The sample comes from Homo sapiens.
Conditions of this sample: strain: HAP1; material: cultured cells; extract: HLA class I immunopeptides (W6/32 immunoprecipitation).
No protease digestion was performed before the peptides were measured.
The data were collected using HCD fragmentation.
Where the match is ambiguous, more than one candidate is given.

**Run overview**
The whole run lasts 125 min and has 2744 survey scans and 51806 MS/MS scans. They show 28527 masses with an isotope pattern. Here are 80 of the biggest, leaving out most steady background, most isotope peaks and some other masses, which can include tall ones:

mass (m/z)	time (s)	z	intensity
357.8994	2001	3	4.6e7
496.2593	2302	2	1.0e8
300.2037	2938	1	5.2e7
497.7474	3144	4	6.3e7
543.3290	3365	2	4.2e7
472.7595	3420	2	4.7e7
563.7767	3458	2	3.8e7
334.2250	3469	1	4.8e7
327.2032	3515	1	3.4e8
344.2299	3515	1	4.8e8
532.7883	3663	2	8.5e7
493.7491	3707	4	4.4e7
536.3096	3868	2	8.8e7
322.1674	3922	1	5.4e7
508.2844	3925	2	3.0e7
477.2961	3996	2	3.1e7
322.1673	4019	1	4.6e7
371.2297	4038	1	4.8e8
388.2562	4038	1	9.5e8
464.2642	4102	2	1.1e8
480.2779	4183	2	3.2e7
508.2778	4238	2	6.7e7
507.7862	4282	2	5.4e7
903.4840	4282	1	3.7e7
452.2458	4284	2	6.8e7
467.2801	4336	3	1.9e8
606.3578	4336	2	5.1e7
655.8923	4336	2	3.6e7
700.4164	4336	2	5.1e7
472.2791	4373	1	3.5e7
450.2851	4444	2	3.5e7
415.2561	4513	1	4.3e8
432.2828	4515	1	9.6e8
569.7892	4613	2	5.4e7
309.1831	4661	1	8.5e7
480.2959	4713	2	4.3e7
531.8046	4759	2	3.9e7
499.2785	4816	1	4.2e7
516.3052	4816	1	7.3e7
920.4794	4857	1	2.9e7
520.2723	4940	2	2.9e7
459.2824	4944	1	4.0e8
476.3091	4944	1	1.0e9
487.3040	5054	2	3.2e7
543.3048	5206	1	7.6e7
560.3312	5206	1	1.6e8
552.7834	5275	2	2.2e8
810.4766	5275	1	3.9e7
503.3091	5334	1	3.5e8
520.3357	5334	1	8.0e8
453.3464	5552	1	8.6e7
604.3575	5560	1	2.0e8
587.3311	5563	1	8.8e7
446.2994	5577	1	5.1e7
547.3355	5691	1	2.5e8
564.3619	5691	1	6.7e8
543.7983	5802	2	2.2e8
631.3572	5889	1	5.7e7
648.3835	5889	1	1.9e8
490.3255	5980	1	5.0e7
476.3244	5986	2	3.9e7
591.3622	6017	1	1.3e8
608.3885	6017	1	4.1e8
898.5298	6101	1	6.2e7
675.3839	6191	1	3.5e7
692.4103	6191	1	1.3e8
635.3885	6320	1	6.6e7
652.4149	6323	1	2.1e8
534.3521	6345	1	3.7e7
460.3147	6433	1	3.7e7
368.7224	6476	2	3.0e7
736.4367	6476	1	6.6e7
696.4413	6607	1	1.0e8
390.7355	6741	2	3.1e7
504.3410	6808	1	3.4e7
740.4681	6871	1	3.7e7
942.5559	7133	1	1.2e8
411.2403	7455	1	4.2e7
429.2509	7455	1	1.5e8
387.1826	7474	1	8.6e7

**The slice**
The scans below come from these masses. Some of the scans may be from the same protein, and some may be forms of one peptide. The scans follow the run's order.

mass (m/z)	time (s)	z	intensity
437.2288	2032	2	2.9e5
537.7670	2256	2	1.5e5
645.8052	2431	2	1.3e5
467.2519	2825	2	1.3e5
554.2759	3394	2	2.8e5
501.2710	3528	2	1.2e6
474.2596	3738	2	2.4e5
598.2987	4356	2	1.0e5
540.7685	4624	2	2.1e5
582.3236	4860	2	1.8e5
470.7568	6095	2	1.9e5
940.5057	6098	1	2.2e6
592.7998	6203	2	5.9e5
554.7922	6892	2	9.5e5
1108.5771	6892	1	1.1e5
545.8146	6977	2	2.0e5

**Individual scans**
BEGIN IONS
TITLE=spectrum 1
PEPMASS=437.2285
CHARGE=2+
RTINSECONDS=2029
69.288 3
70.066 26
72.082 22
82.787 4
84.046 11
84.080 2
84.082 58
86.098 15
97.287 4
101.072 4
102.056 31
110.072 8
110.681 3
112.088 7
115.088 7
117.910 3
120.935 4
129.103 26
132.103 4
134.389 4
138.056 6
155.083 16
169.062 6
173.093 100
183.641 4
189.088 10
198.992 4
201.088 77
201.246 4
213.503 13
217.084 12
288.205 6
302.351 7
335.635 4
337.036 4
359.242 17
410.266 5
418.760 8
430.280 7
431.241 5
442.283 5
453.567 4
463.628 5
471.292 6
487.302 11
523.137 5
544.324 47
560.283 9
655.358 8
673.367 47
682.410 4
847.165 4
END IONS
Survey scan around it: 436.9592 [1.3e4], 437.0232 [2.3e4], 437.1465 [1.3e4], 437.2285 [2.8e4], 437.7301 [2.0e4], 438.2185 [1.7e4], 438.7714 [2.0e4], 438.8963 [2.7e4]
Explained peaks:
m/z 84.05: imm(E-18)
m/z 86.10: imm(L/I)
m/z 102.06: imm(E)
m/z 112.09: imm(R-17)
m/z 132.10: y1
m/z 173.09: a2
m/z 201.09: b2
m/z 288.21: y2
m/z 359.24: y3
m/z 430.28: y4
m/z 487.30: y5
m/z 544.32: y6
m/z 655.36: y7-18
m/z 673.37: y7
Peptide call: AEEGGAARL
Confidence: near certain, 99%

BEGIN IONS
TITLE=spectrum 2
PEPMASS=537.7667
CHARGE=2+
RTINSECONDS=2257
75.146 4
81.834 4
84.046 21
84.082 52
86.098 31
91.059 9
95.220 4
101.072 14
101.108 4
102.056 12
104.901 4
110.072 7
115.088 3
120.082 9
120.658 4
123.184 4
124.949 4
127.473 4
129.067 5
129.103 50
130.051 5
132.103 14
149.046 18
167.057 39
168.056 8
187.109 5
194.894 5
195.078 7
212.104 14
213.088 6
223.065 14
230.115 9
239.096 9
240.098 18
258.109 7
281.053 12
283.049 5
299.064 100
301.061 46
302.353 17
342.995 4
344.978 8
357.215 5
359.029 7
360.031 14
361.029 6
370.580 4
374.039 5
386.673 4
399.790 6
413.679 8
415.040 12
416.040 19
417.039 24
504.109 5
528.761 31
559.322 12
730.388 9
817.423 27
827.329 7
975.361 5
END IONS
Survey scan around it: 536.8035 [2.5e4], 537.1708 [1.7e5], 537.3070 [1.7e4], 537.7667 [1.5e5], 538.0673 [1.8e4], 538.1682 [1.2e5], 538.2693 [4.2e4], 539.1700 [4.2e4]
Explained peaks:
m/z 84.05: imm(E-18)
m/z 86.10: imm(L/I)
m/z 101.07: a1
m/z 102.06: imm(E)
m/z 132.10: y1
m/z 230.12: a2
m/z 240.10: b2-18
m/z 258.11: b2
m/z 413.68: b8-18(2+)
m/z 528.76: precursor-18(2+)
m/z 559.32: y5
m/z 730.39: y7
m/z 817.42: y8
m/z 827.33: b8-17
Peptide call: QESGNGRDVL
Confidence: very likely, 90%

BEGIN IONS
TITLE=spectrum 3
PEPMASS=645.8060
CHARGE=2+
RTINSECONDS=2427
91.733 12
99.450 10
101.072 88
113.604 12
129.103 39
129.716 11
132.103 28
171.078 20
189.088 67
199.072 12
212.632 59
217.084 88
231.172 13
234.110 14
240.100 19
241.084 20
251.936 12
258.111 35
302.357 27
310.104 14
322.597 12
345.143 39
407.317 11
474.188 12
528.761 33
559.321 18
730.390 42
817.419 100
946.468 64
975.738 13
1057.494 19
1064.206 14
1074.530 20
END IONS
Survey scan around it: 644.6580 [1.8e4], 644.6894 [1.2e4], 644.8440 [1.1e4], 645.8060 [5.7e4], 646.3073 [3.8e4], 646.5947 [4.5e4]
Compared with scan 2, this peptide measures about 216.08 Da heavier. Shared peaks include that scan's y1, y5, y7 and y8. Moved by the same mass: that scan's b2 to 474.19 (b4 here).
Explained peaks:
m/z 101.07: imm(Q)
m/z 132.10: y1
m/z 189.09: a2
m/z 199.07: b2-18
m/z 217.08: b2
m/z 231.17: y2
m/z 240.10: internal EQ-18
m/z 258.11: internal EQ
m/z 345.14: b3
m/z 474.19: b4
m/z 528.76: y10-18(2+)
m/z 559.32: y5
m/z 730.39: y7
m/z 817.42: y8
m/z 946.47: y9
m/z 1057.49: y10-17
m/z 1074.53: y10
Peptide call: SEQESGNGRDVL
Confidence: near certain, 99%

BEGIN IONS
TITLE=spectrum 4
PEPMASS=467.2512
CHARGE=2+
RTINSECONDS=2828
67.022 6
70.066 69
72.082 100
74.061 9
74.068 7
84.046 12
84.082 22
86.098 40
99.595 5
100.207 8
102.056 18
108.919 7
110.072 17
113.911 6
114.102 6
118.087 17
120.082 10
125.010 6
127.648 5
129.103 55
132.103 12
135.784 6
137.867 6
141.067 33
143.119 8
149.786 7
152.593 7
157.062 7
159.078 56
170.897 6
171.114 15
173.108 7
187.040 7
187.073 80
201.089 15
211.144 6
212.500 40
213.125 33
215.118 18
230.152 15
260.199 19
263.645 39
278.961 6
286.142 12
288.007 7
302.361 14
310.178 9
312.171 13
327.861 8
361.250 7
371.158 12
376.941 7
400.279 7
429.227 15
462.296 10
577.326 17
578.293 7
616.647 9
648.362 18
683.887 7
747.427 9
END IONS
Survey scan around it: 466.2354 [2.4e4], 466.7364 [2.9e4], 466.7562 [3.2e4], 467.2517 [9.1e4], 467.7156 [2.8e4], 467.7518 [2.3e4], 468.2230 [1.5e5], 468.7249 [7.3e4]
Explained peaks:
m/z 72.08: imm(V)
m/z 74.06: imm(T)
m/z 84.05: imm(E-18)
m/z 84.08: imm(K-17)
m/z 86.10: imm(L/I)
m/z 102.06: imm(E)
m/z 132.10: y1
m/z 159.08: a2
m/z 187.07: b2
m/z 260.20: y2
m/z 286.14: b3
m/z 361.25: y3
m/z 462.30: y4
m/z 577.33: y5
m/z 648.36: y6
m/z 747.43: y7
Peptide call: GEVADTTKL
Confidence: near certain, 99%

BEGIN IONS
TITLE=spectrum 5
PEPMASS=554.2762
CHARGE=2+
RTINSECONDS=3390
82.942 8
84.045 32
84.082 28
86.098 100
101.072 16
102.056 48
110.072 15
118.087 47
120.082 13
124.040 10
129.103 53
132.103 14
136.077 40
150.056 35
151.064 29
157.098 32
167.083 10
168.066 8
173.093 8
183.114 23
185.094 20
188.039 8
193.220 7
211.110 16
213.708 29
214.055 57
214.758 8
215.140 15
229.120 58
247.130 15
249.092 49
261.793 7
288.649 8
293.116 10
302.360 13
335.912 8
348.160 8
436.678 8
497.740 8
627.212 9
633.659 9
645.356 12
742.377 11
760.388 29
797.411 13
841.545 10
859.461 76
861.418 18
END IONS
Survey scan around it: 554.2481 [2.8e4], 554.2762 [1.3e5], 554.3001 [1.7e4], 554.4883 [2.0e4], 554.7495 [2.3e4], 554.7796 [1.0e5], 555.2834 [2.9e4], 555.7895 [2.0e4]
Explained peaks:
m/z 84.05: imm(E-18)
m/z 86.10: imm(L/I)
m/z 102.06: imm(E)
m/z 118.09: y1
m/z 185.09: b2-64
m/z 229.12: y2-18
m/z 247.13: y2
m/z 249.09: b2
m/z 348.16: b3
m/z 645.36: y5
m/z 742.38: y6-18
m/z 760.39: y6
m/z 859.46: y7
m/z 861.42: b7
Peptide call: TM(+15.99)VDRIEEV
Confidence: near certain, 99%

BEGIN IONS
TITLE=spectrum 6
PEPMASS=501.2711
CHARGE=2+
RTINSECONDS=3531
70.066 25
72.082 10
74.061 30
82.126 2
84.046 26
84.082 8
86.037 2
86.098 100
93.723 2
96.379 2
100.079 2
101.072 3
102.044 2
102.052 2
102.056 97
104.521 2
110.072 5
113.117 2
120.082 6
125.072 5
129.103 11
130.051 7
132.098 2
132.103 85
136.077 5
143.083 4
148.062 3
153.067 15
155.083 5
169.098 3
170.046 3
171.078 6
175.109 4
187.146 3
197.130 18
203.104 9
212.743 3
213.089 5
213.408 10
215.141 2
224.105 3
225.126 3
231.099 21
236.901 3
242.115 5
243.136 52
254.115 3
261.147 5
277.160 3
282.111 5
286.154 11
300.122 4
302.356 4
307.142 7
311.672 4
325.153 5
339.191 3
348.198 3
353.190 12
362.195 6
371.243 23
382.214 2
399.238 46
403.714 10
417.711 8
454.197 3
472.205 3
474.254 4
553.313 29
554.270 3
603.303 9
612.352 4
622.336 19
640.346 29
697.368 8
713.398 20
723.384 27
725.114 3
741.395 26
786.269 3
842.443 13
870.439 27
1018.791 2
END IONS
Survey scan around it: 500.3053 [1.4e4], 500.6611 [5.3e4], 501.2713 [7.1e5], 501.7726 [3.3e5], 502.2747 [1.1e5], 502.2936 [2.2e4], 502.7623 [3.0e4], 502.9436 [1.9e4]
Explained peaks:
m/z 70.07: imm(P)
m/z 74.06: imm(T)
m/z 84.05: imm(E-18)
m/z 86.10: imm(L/I)
m/z 102.06: imm(E)
m/z 132.10: y1
m/z 155.08: internal PG
m/z 203.10: internal TE-28
m/z 213.09: internal TE-18
m/z 224.11: internal PGS-18
m/z 231.10: internal TE
m/z 242.12: internal PGS
m/z 243.14: y2-18
m/z 261.15: y2
m/z 277.16: b5(2+)
m/z 286.15: b2
m/z 311.67: b6-18(2+)
m/z 362.20: y3
m/z 371.24: a3
m/z 382.21: b3-17
m/z 399.24: b3
m/z 472.21: internal PGSTE
m/z 553.31: b5
m/z 603.30: y6
m/z 612.35: a6
m/z 622.34: b6-18
m/z 640.35: b6
m/z 713.40: a7
m/z 723.38: b7-18
m/z 741.40: b7
m/z 842.44: a8
m/z 870.44: b8
Peptide call: RELPGSTEL
Confidence: near certain, 99%

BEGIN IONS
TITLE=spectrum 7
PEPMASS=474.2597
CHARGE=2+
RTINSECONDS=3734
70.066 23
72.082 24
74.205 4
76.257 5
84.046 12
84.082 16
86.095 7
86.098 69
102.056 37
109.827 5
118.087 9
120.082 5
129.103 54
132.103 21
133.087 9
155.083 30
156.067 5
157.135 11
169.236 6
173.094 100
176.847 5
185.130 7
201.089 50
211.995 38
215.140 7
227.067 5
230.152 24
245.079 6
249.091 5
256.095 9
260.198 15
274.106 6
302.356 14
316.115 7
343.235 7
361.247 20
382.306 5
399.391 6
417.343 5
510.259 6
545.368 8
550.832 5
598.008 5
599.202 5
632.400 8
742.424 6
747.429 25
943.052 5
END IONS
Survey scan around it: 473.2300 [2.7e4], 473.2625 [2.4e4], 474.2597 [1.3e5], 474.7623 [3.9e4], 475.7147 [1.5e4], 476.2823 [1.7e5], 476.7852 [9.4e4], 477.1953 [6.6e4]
Explained peaks:
m/z 84.05: imm(E-18)
m/z 84.08: imm(K-17)
m/z 86.10: imm(L/I)
m/z 102.06: imm(E)
m/z 132.10: y1
m/z 157.14: internal AL-28
m/z 173.09: a2
m/z 185.13: internal AL
m/z 201.09: b2
m/z 215.14: internal LT
m/z 227.07: internal ED-18
m/z 230.15: internal TK
m/z 245.08: internal ED
m/z 256.10: internal DSA-18
m/z 260.20: y2
m/z 274.11: internal DSA
m/z 316.12: b3
m/z 343.24: y3-18
m/z 361.25: y3
m/z 545.37: y5
m/z 632.40: y6
m/z 747.43: y7
Peptide call: AEDSALTKL
Confidence: near certain, 99%

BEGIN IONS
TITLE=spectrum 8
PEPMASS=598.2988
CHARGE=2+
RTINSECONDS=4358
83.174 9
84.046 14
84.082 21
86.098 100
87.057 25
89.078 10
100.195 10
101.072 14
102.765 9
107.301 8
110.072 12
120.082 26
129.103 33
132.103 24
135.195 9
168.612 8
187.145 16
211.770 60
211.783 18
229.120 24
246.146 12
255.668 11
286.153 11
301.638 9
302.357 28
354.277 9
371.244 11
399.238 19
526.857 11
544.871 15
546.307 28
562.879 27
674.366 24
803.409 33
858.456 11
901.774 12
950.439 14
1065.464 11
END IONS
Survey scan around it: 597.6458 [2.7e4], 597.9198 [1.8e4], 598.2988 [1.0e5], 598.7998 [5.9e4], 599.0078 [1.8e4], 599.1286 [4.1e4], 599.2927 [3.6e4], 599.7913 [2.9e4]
Explained peaks:
m/z 84.05: imm(E-18)
m/z 86.10: imm(L/I)
m/z 87.06: imm(N)
m/z 101.07: imm(Q)
m/z 120.08: imm(F)
m/z 132.10: y1
m/z 229.12: y2-17
m/z 246.15: y2
m/z 286.15: b2
m/z 371.24: a3
m/z 399.24: b3
m/z 546.31: b4
m/z 674.37: b5
m/z 803.41: b6
m/z 950.44: b7
Peptide call: RELFQEM(+15.99)NI
Confidence: near certain, 99%

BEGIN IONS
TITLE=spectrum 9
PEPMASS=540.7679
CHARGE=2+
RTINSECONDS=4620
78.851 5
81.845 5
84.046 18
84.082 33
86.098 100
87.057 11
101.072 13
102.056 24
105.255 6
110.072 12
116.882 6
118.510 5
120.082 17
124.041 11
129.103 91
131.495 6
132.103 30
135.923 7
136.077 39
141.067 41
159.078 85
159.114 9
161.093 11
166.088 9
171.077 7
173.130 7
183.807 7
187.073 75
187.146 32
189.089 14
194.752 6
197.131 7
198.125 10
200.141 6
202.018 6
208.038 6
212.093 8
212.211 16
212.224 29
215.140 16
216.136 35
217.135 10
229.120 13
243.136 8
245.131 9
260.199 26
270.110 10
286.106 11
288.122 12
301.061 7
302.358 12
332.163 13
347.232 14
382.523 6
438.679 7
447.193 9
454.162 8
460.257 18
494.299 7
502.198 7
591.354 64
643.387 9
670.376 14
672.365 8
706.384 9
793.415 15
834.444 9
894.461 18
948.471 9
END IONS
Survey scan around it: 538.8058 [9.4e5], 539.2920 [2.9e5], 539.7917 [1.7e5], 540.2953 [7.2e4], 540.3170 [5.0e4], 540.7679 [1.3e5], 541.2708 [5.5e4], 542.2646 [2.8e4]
Explained peaks:
m/z 84.05: imm(E-18)
m/z 84.08: imm(K-17)
m/z 86.10: imm(L/I)
m/z 102.06: imm(E)
m/z 120.08: imm(F)
m/z 132.10: y1
m/z 159.08: a2
m/z 187.07: b2
m/z 260.20: y2
m/z 270.11: b3-18
m/z 288.12: b3
m/z 332.16: internal PFS
m/z 347.23: y3
m/z 447.19: internal SDPF
m/z 460.26: internal PFSK
m/z 494.30: y4
m/z 591.35: y5
m/z 706.38: y6
m/z 793.42: y7
m/z 894.46: y8
Peptide call: GETSDPFSKL
Confidence: near certain, 99%

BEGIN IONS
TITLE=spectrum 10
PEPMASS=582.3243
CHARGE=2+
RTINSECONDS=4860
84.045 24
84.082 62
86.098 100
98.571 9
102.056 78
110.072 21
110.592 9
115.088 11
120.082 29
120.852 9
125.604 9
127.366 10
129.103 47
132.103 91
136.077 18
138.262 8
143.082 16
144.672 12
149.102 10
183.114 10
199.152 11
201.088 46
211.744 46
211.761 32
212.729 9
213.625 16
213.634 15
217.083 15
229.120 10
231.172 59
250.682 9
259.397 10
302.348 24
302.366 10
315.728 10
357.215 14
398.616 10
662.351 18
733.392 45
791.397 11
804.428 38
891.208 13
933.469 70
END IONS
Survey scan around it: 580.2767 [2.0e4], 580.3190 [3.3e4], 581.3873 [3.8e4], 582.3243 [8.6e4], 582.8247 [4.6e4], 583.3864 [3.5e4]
Explained peaks:
m/z 84.05: imm(E-18)
m/z 84.08: imm(K-17)
m/z 86.10: imm(L/I)
m/z 102.06: imm(E)
m/z 115.09: internal AA-28
m/z 132.10: y1
m/z 136.08: imm(Y)
m/z 143.08: internal AA
m/z 201.09: internal AE
m/z 229.12: internal EV
m/z 231.17: y2
m/z 357.22: b3
m/z 662.35: b6
m/z 733.39: b7
m/z 804.43: b8
m/z 933.47: b9
Peptide call: KEVYAAAAEVL
Confidence: near certain, 99%

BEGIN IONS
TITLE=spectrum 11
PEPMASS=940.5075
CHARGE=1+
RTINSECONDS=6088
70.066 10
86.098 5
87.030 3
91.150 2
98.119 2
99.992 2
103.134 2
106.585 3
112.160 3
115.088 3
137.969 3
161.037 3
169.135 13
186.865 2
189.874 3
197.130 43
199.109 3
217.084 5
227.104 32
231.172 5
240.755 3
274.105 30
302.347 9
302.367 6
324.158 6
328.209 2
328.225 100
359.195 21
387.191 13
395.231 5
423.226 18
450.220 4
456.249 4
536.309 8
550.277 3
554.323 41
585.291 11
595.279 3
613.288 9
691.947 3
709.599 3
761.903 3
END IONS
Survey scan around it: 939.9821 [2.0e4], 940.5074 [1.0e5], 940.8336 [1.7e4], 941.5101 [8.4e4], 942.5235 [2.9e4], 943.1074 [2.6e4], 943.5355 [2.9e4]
Explained peaks:
m/z 70.07: imm(P)
m/z 86.10: imm(L/I)
m/z 169.14: internal PV-28
m/z 197.13: internal PV
m/z 199.11: internal PE-28
m/z 217.08: b2
m/z 227.10: internal PE
m/z 231.17: y2
m/z 274.11: b3
m/z 324.16: internal PEP
m/z 328.23: y3
m/z 359.20: a4
m/z 387.19: b4
m/z 423.23: internal PEPV
m/z 536.31: y5-18
m/z 554.32: y5
m/z 585.29: a6
m/z 595.28: b6-18
m/z 613.29: b6
Peptide call: SEGLPEPVL
Confidence: near certain, 99%

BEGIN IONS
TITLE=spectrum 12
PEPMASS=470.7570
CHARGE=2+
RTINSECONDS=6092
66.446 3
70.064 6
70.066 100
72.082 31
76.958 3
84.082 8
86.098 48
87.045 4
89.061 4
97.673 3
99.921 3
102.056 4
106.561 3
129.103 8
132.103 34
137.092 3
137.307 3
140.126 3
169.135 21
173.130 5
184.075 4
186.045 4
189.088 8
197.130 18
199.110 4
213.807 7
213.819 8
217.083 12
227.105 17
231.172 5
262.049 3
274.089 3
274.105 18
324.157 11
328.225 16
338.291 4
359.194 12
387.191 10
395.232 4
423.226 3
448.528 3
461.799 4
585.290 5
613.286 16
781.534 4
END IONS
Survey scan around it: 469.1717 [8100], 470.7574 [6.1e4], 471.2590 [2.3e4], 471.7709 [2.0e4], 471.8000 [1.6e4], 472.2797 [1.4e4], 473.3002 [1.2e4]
Same neutral mass as scan 11, at another charge and at about the same time. Recurring here: scan 11's b2, b3, b4, b6, y2 and y3.
Explained peaks:
m/z 70.06: imm(P)
m/z 72.08: imm(V)
m/z 86.10: imm(L/I)
m/z 102.06: imm(E)
m/z 132.10: y1
m/z 169.14: internal PV-28
m/z 189.09: a2
m/z 197.13: internal PV
m/z 199.11: internal PE-28
m/z 217.08: b2
m/z 227.11: internal PE
m/z 231.17: y2
m/z 274.11: b3
m/z 324.16: internal PEP
m/z 328.23: y3
m/z 359.19: a4
m/z 387.19: b4
m/z 423.23: internal PEPV
m/z 585.29: a6
m/z 613.29: b6
Peptide call: SEGLPEPVL
Confidence: near certain, 99%

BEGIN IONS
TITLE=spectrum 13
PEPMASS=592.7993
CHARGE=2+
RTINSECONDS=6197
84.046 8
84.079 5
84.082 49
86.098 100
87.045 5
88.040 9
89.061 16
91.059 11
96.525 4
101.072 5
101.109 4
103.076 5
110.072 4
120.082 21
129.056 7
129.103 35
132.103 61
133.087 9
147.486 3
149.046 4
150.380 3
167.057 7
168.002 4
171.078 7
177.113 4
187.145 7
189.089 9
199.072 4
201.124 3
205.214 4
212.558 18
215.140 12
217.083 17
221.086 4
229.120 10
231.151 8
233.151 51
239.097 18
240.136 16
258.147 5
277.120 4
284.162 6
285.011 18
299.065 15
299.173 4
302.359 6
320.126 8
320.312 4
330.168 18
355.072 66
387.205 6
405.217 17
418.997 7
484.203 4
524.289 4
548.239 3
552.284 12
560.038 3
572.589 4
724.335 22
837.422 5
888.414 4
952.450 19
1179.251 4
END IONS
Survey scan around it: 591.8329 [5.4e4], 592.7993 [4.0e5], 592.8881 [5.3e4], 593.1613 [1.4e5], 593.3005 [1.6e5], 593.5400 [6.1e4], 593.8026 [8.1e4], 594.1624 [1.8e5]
Explained peaks:
m/z 84.05: imm(E-18)
m/z 84.08: imm(K-17)
m/z 86.10: imm(L/I)
m/z 88.04: imm(D)
m/z 101.11: a1
m/z 120.08: imm(F)
m/z 132.10: y1
m/z 189.09: internal DT-28
m/z 199.07: internal DT-18
m/z 201.12: internal DL-28
m/z 215.14: y2-18
m/z 217.08: internal DT
m/z 229.12: internal DL
m/z 233.15: y2
m/z 240.14: b2-18
m/z 258.15: b2
m/z 277.12: internal EF
m/z 320.13: internal FGD
m/z 330.17: y3-18
m/z 387.21: b3-18
m/z 405.22: b3
m/z 524.29: a4
m/z 552.28: b4
m/z 724.34: b6
m/z 837.42: b7
m/z 952.45: b8
Peptide call: KEFFGDLDTL
Confidence: near certain, 99%

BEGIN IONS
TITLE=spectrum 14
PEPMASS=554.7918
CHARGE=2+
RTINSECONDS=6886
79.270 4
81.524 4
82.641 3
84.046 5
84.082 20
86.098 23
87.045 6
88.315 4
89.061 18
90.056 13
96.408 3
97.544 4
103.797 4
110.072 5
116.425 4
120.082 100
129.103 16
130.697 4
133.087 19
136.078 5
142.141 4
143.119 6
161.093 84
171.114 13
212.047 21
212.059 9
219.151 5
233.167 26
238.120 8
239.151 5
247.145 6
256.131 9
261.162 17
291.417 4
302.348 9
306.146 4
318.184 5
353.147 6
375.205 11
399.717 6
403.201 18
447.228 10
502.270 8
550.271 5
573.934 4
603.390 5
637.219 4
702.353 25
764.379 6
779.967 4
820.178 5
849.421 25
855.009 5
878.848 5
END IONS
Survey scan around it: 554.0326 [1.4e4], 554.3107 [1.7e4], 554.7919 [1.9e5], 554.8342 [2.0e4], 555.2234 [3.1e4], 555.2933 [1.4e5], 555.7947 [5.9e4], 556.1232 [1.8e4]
Explained peaks:
m/z 86.10: imm(L/I)
m/z 90.06: y1
m/z 120.08: imm(F)
m/z 143.12: internal VA-28
m/z 161.09: y2
m/z 171.11: internal VA
m/z 219.15: internal FV-28
m/z 233.17: a2
m/z 238.12: internal PSA-18
m/z 247.15: internal FV
m/z 256.13: internal PSA
m/z 261.16: b2
m/z 306.15: internal SAF
m/z 318.18: internal AFV
m/z 403.20: internal PSAF
m/z 447.23: b4
m/z 502.27: internal PSAFV
m/z 702.35: b7
m/z 849.42: b8
Peptide call: FLADPSAFVAA
Confidence: near certain, 99%

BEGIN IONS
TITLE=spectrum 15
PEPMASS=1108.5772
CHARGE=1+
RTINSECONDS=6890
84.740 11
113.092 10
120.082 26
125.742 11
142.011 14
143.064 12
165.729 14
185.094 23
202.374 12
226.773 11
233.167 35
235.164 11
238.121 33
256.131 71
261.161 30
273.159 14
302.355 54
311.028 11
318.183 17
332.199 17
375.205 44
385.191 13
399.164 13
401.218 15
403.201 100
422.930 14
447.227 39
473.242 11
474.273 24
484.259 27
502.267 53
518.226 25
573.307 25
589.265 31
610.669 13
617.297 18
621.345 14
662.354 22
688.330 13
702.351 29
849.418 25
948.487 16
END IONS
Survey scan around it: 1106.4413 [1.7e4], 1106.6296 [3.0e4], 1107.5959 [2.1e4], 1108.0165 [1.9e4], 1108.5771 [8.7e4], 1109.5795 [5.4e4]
Same neutral mass as scan 14, in a different charge state and at about the same time. Recurring here: scan 14's b2, b4, b7 and b8.
Explained peaks:
m/z 120.08: imm(F)
m/z 233.17: a2
m/z 238.12: internal PSA-18
m/z 256.13: internal PSA
m/z 261.16: b2
m/z 318.18: internal AFV
m/z 332.20: b3
m/z 403.20: internal PSAF
m/z 447.23: b4
m/z 502.27: internal PSAFV
m/z 573.31: internal PSAFVA
m/z 662.35: y7
m/z 702.35: b7
m/z 849.42: b8
m/z 948.49: b9
Peptide call: FLADPSAFVAA
Confidence: near certain, 99%

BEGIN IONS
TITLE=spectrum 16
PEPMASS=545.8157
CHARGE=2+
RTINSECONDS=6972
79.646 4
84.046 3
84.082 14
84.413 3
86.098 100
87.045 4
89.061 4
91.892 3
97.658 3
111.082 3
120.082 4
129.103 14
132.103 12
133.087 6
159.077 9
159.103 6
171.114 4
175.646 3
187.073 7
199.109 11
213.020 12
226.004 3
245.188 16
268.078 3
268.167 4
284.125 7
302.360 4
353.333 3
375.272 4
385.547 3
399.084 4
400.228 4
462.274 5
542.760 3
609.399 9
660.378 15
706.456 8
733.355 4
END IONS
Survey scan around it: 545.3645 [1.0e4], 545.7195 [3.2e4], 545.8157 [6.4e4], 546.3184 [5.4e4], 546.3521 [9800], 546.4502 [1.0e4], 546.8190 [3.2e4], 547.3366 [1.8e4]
Explained peaks:
m/z 84.05: imm(E-18)
m/z 86.10: imm(L/I)
m/z 132.10: y1
m/z 159.08: a2
m/z 171.11: internal GL
m/z 187.07: b2
m/z 199.11: internal PT
m/z 245.19: y2
m/z 268.17: internal PGL
m/z 284.13: b3
m/z 462.27: internal PPPGL
m/z 609.40: y6
m/z 706.46: y7
m/z 733.36: b8
Peptide call: GEPTPPPGLLL
Confidence: near certain, 99%

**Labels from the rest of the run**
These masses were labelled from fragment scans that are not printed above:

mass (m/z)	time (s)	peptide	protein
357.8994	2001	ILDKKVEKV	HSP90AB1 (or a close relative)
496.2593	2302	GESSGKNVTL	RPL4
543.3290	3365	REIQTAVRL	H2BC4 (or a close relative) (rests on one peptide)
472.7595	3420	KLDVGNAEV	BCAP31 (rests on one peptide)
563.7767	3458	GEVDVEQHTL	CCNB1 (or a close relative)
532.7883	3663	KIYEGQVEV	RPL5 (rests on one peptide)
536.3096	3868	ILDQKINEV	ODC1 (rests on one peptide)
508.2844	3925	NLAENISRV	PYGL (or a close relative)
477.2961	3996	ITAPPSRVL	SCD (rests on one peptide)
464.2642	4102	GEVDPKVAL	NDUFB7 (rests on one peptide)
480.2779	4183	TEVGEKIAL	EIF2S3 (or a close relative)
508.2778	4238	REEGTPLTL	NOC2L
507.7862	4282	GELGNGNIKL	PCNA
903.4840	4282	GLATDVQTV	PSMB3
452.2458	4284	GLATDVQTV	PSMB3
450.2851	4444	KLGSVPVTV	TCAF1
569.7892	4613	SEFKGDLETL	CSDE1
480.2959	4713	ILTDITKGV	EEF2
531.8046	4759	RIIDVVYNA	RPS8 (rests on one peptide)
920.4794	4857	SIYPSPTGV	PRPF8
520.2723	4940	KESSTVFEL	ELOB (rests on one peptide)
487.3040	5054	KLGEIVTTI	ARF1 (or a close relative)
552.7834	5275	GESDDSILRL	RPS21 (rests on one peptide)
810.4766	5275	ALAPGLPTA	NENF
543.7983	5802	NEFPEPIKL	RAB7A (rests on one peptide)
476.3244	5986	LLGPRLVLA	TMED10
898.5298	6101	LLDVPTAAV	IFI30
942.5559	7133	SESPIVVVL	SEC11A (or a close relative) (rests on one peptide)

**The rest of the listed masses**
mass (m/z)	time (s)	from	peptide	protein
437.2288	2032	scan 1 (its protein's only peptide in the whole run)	AEEGGAARL	KDM2A (rests on one peptide)
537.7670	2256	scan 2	QESGNGRDVL	TRRAP
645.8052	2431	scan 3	SEQESGNGRDVL	TRRAP
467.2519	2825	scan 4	GEVADTTKL	ZFYVE16
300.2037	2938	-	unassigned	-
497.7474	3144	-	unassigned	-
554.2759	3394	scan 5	TM(+15.99)VDRIEEV	KDM5A
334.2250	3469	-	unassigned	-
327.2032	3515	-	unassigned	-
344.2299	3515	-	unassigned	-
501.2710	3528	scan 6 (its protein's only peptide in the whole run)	RELPGSTEL	MED19 (rests on one peptide)
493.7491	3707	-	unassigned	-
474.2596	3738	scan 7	AEDSALTKL	TRRAP
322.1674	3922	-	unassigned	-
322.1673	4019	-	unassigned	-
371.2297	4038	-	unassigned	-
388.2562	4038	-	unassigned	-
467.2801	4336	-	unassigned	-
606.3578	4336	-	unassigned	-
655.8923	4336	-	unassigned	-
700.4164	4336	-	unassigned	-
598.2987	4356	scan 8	RELFQEM(+15.99)NI	ACTL6A
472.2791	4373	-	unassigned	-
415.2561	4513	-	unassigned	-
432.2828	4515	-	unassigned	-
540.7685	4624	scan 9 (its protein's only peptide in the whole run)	GETSDPFSKL	ZNF519 (rests on one peptide)
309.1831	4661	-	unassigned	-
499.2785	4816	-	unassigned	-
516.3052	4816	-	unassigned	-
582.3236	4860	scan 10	KEVYAAAAEVL	PRKDC
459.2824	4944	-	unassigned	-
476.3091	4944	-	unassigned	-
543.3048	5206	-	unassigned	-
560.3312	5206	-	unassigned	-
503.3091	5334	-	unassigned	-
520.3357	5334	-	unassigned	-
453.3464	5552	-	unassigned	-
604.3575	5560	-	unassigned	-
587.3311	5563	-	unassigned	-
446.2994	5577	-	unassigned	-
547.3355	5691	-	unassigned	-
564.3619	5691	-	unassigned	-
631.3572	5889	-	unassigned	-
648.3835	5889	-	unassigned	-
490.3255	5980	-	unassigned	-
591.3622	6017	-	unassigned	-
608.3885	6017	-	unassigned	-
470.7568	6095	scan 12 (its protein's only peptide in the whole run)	SEGLPEPVL	MRPL4 (rests on one peptide)
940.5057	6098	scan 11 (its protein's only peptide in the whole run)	SEGLPEPVL	MRPL4 (rests on one peptide)
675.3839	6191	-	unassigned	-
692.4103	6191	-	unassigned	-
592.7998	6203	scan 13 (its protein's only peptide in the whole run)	KEFFGDLDTL	AFF2 (rests on one peptide)
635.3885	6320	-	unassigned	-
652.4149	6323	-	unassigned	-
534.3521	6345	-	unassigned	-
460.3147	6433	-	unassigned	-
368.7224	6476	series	likely an ethoxylated polymer, one of a series 44.026 Da apart in neutral mass	-
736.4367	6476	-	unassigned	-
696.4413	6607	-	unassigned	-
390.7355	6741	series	likely an ethoxylated polymer, one of a series 44.026 Da apart in neutral mass	-
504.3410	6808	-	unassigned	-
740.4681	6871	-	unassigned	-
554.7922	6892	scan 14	FLADPSAFVAA	RPLP0P6 (or a close relative)
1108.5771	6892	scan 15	FLADPSAFVAA	RPLP0P6 (or a close relative)
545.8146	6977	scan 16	GEPTPPPGLLL	KIFC1
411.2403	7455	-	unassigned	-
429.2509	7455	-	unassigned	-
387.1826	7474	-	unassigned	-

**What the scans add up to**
- Scans 2, 3 and 7: 3 peptides of Transformation/transcription domain-associated protein (TRRAP, Q9Y4A5). These scans cover residues 434-445 and 1345-1353 of its 3859 residues.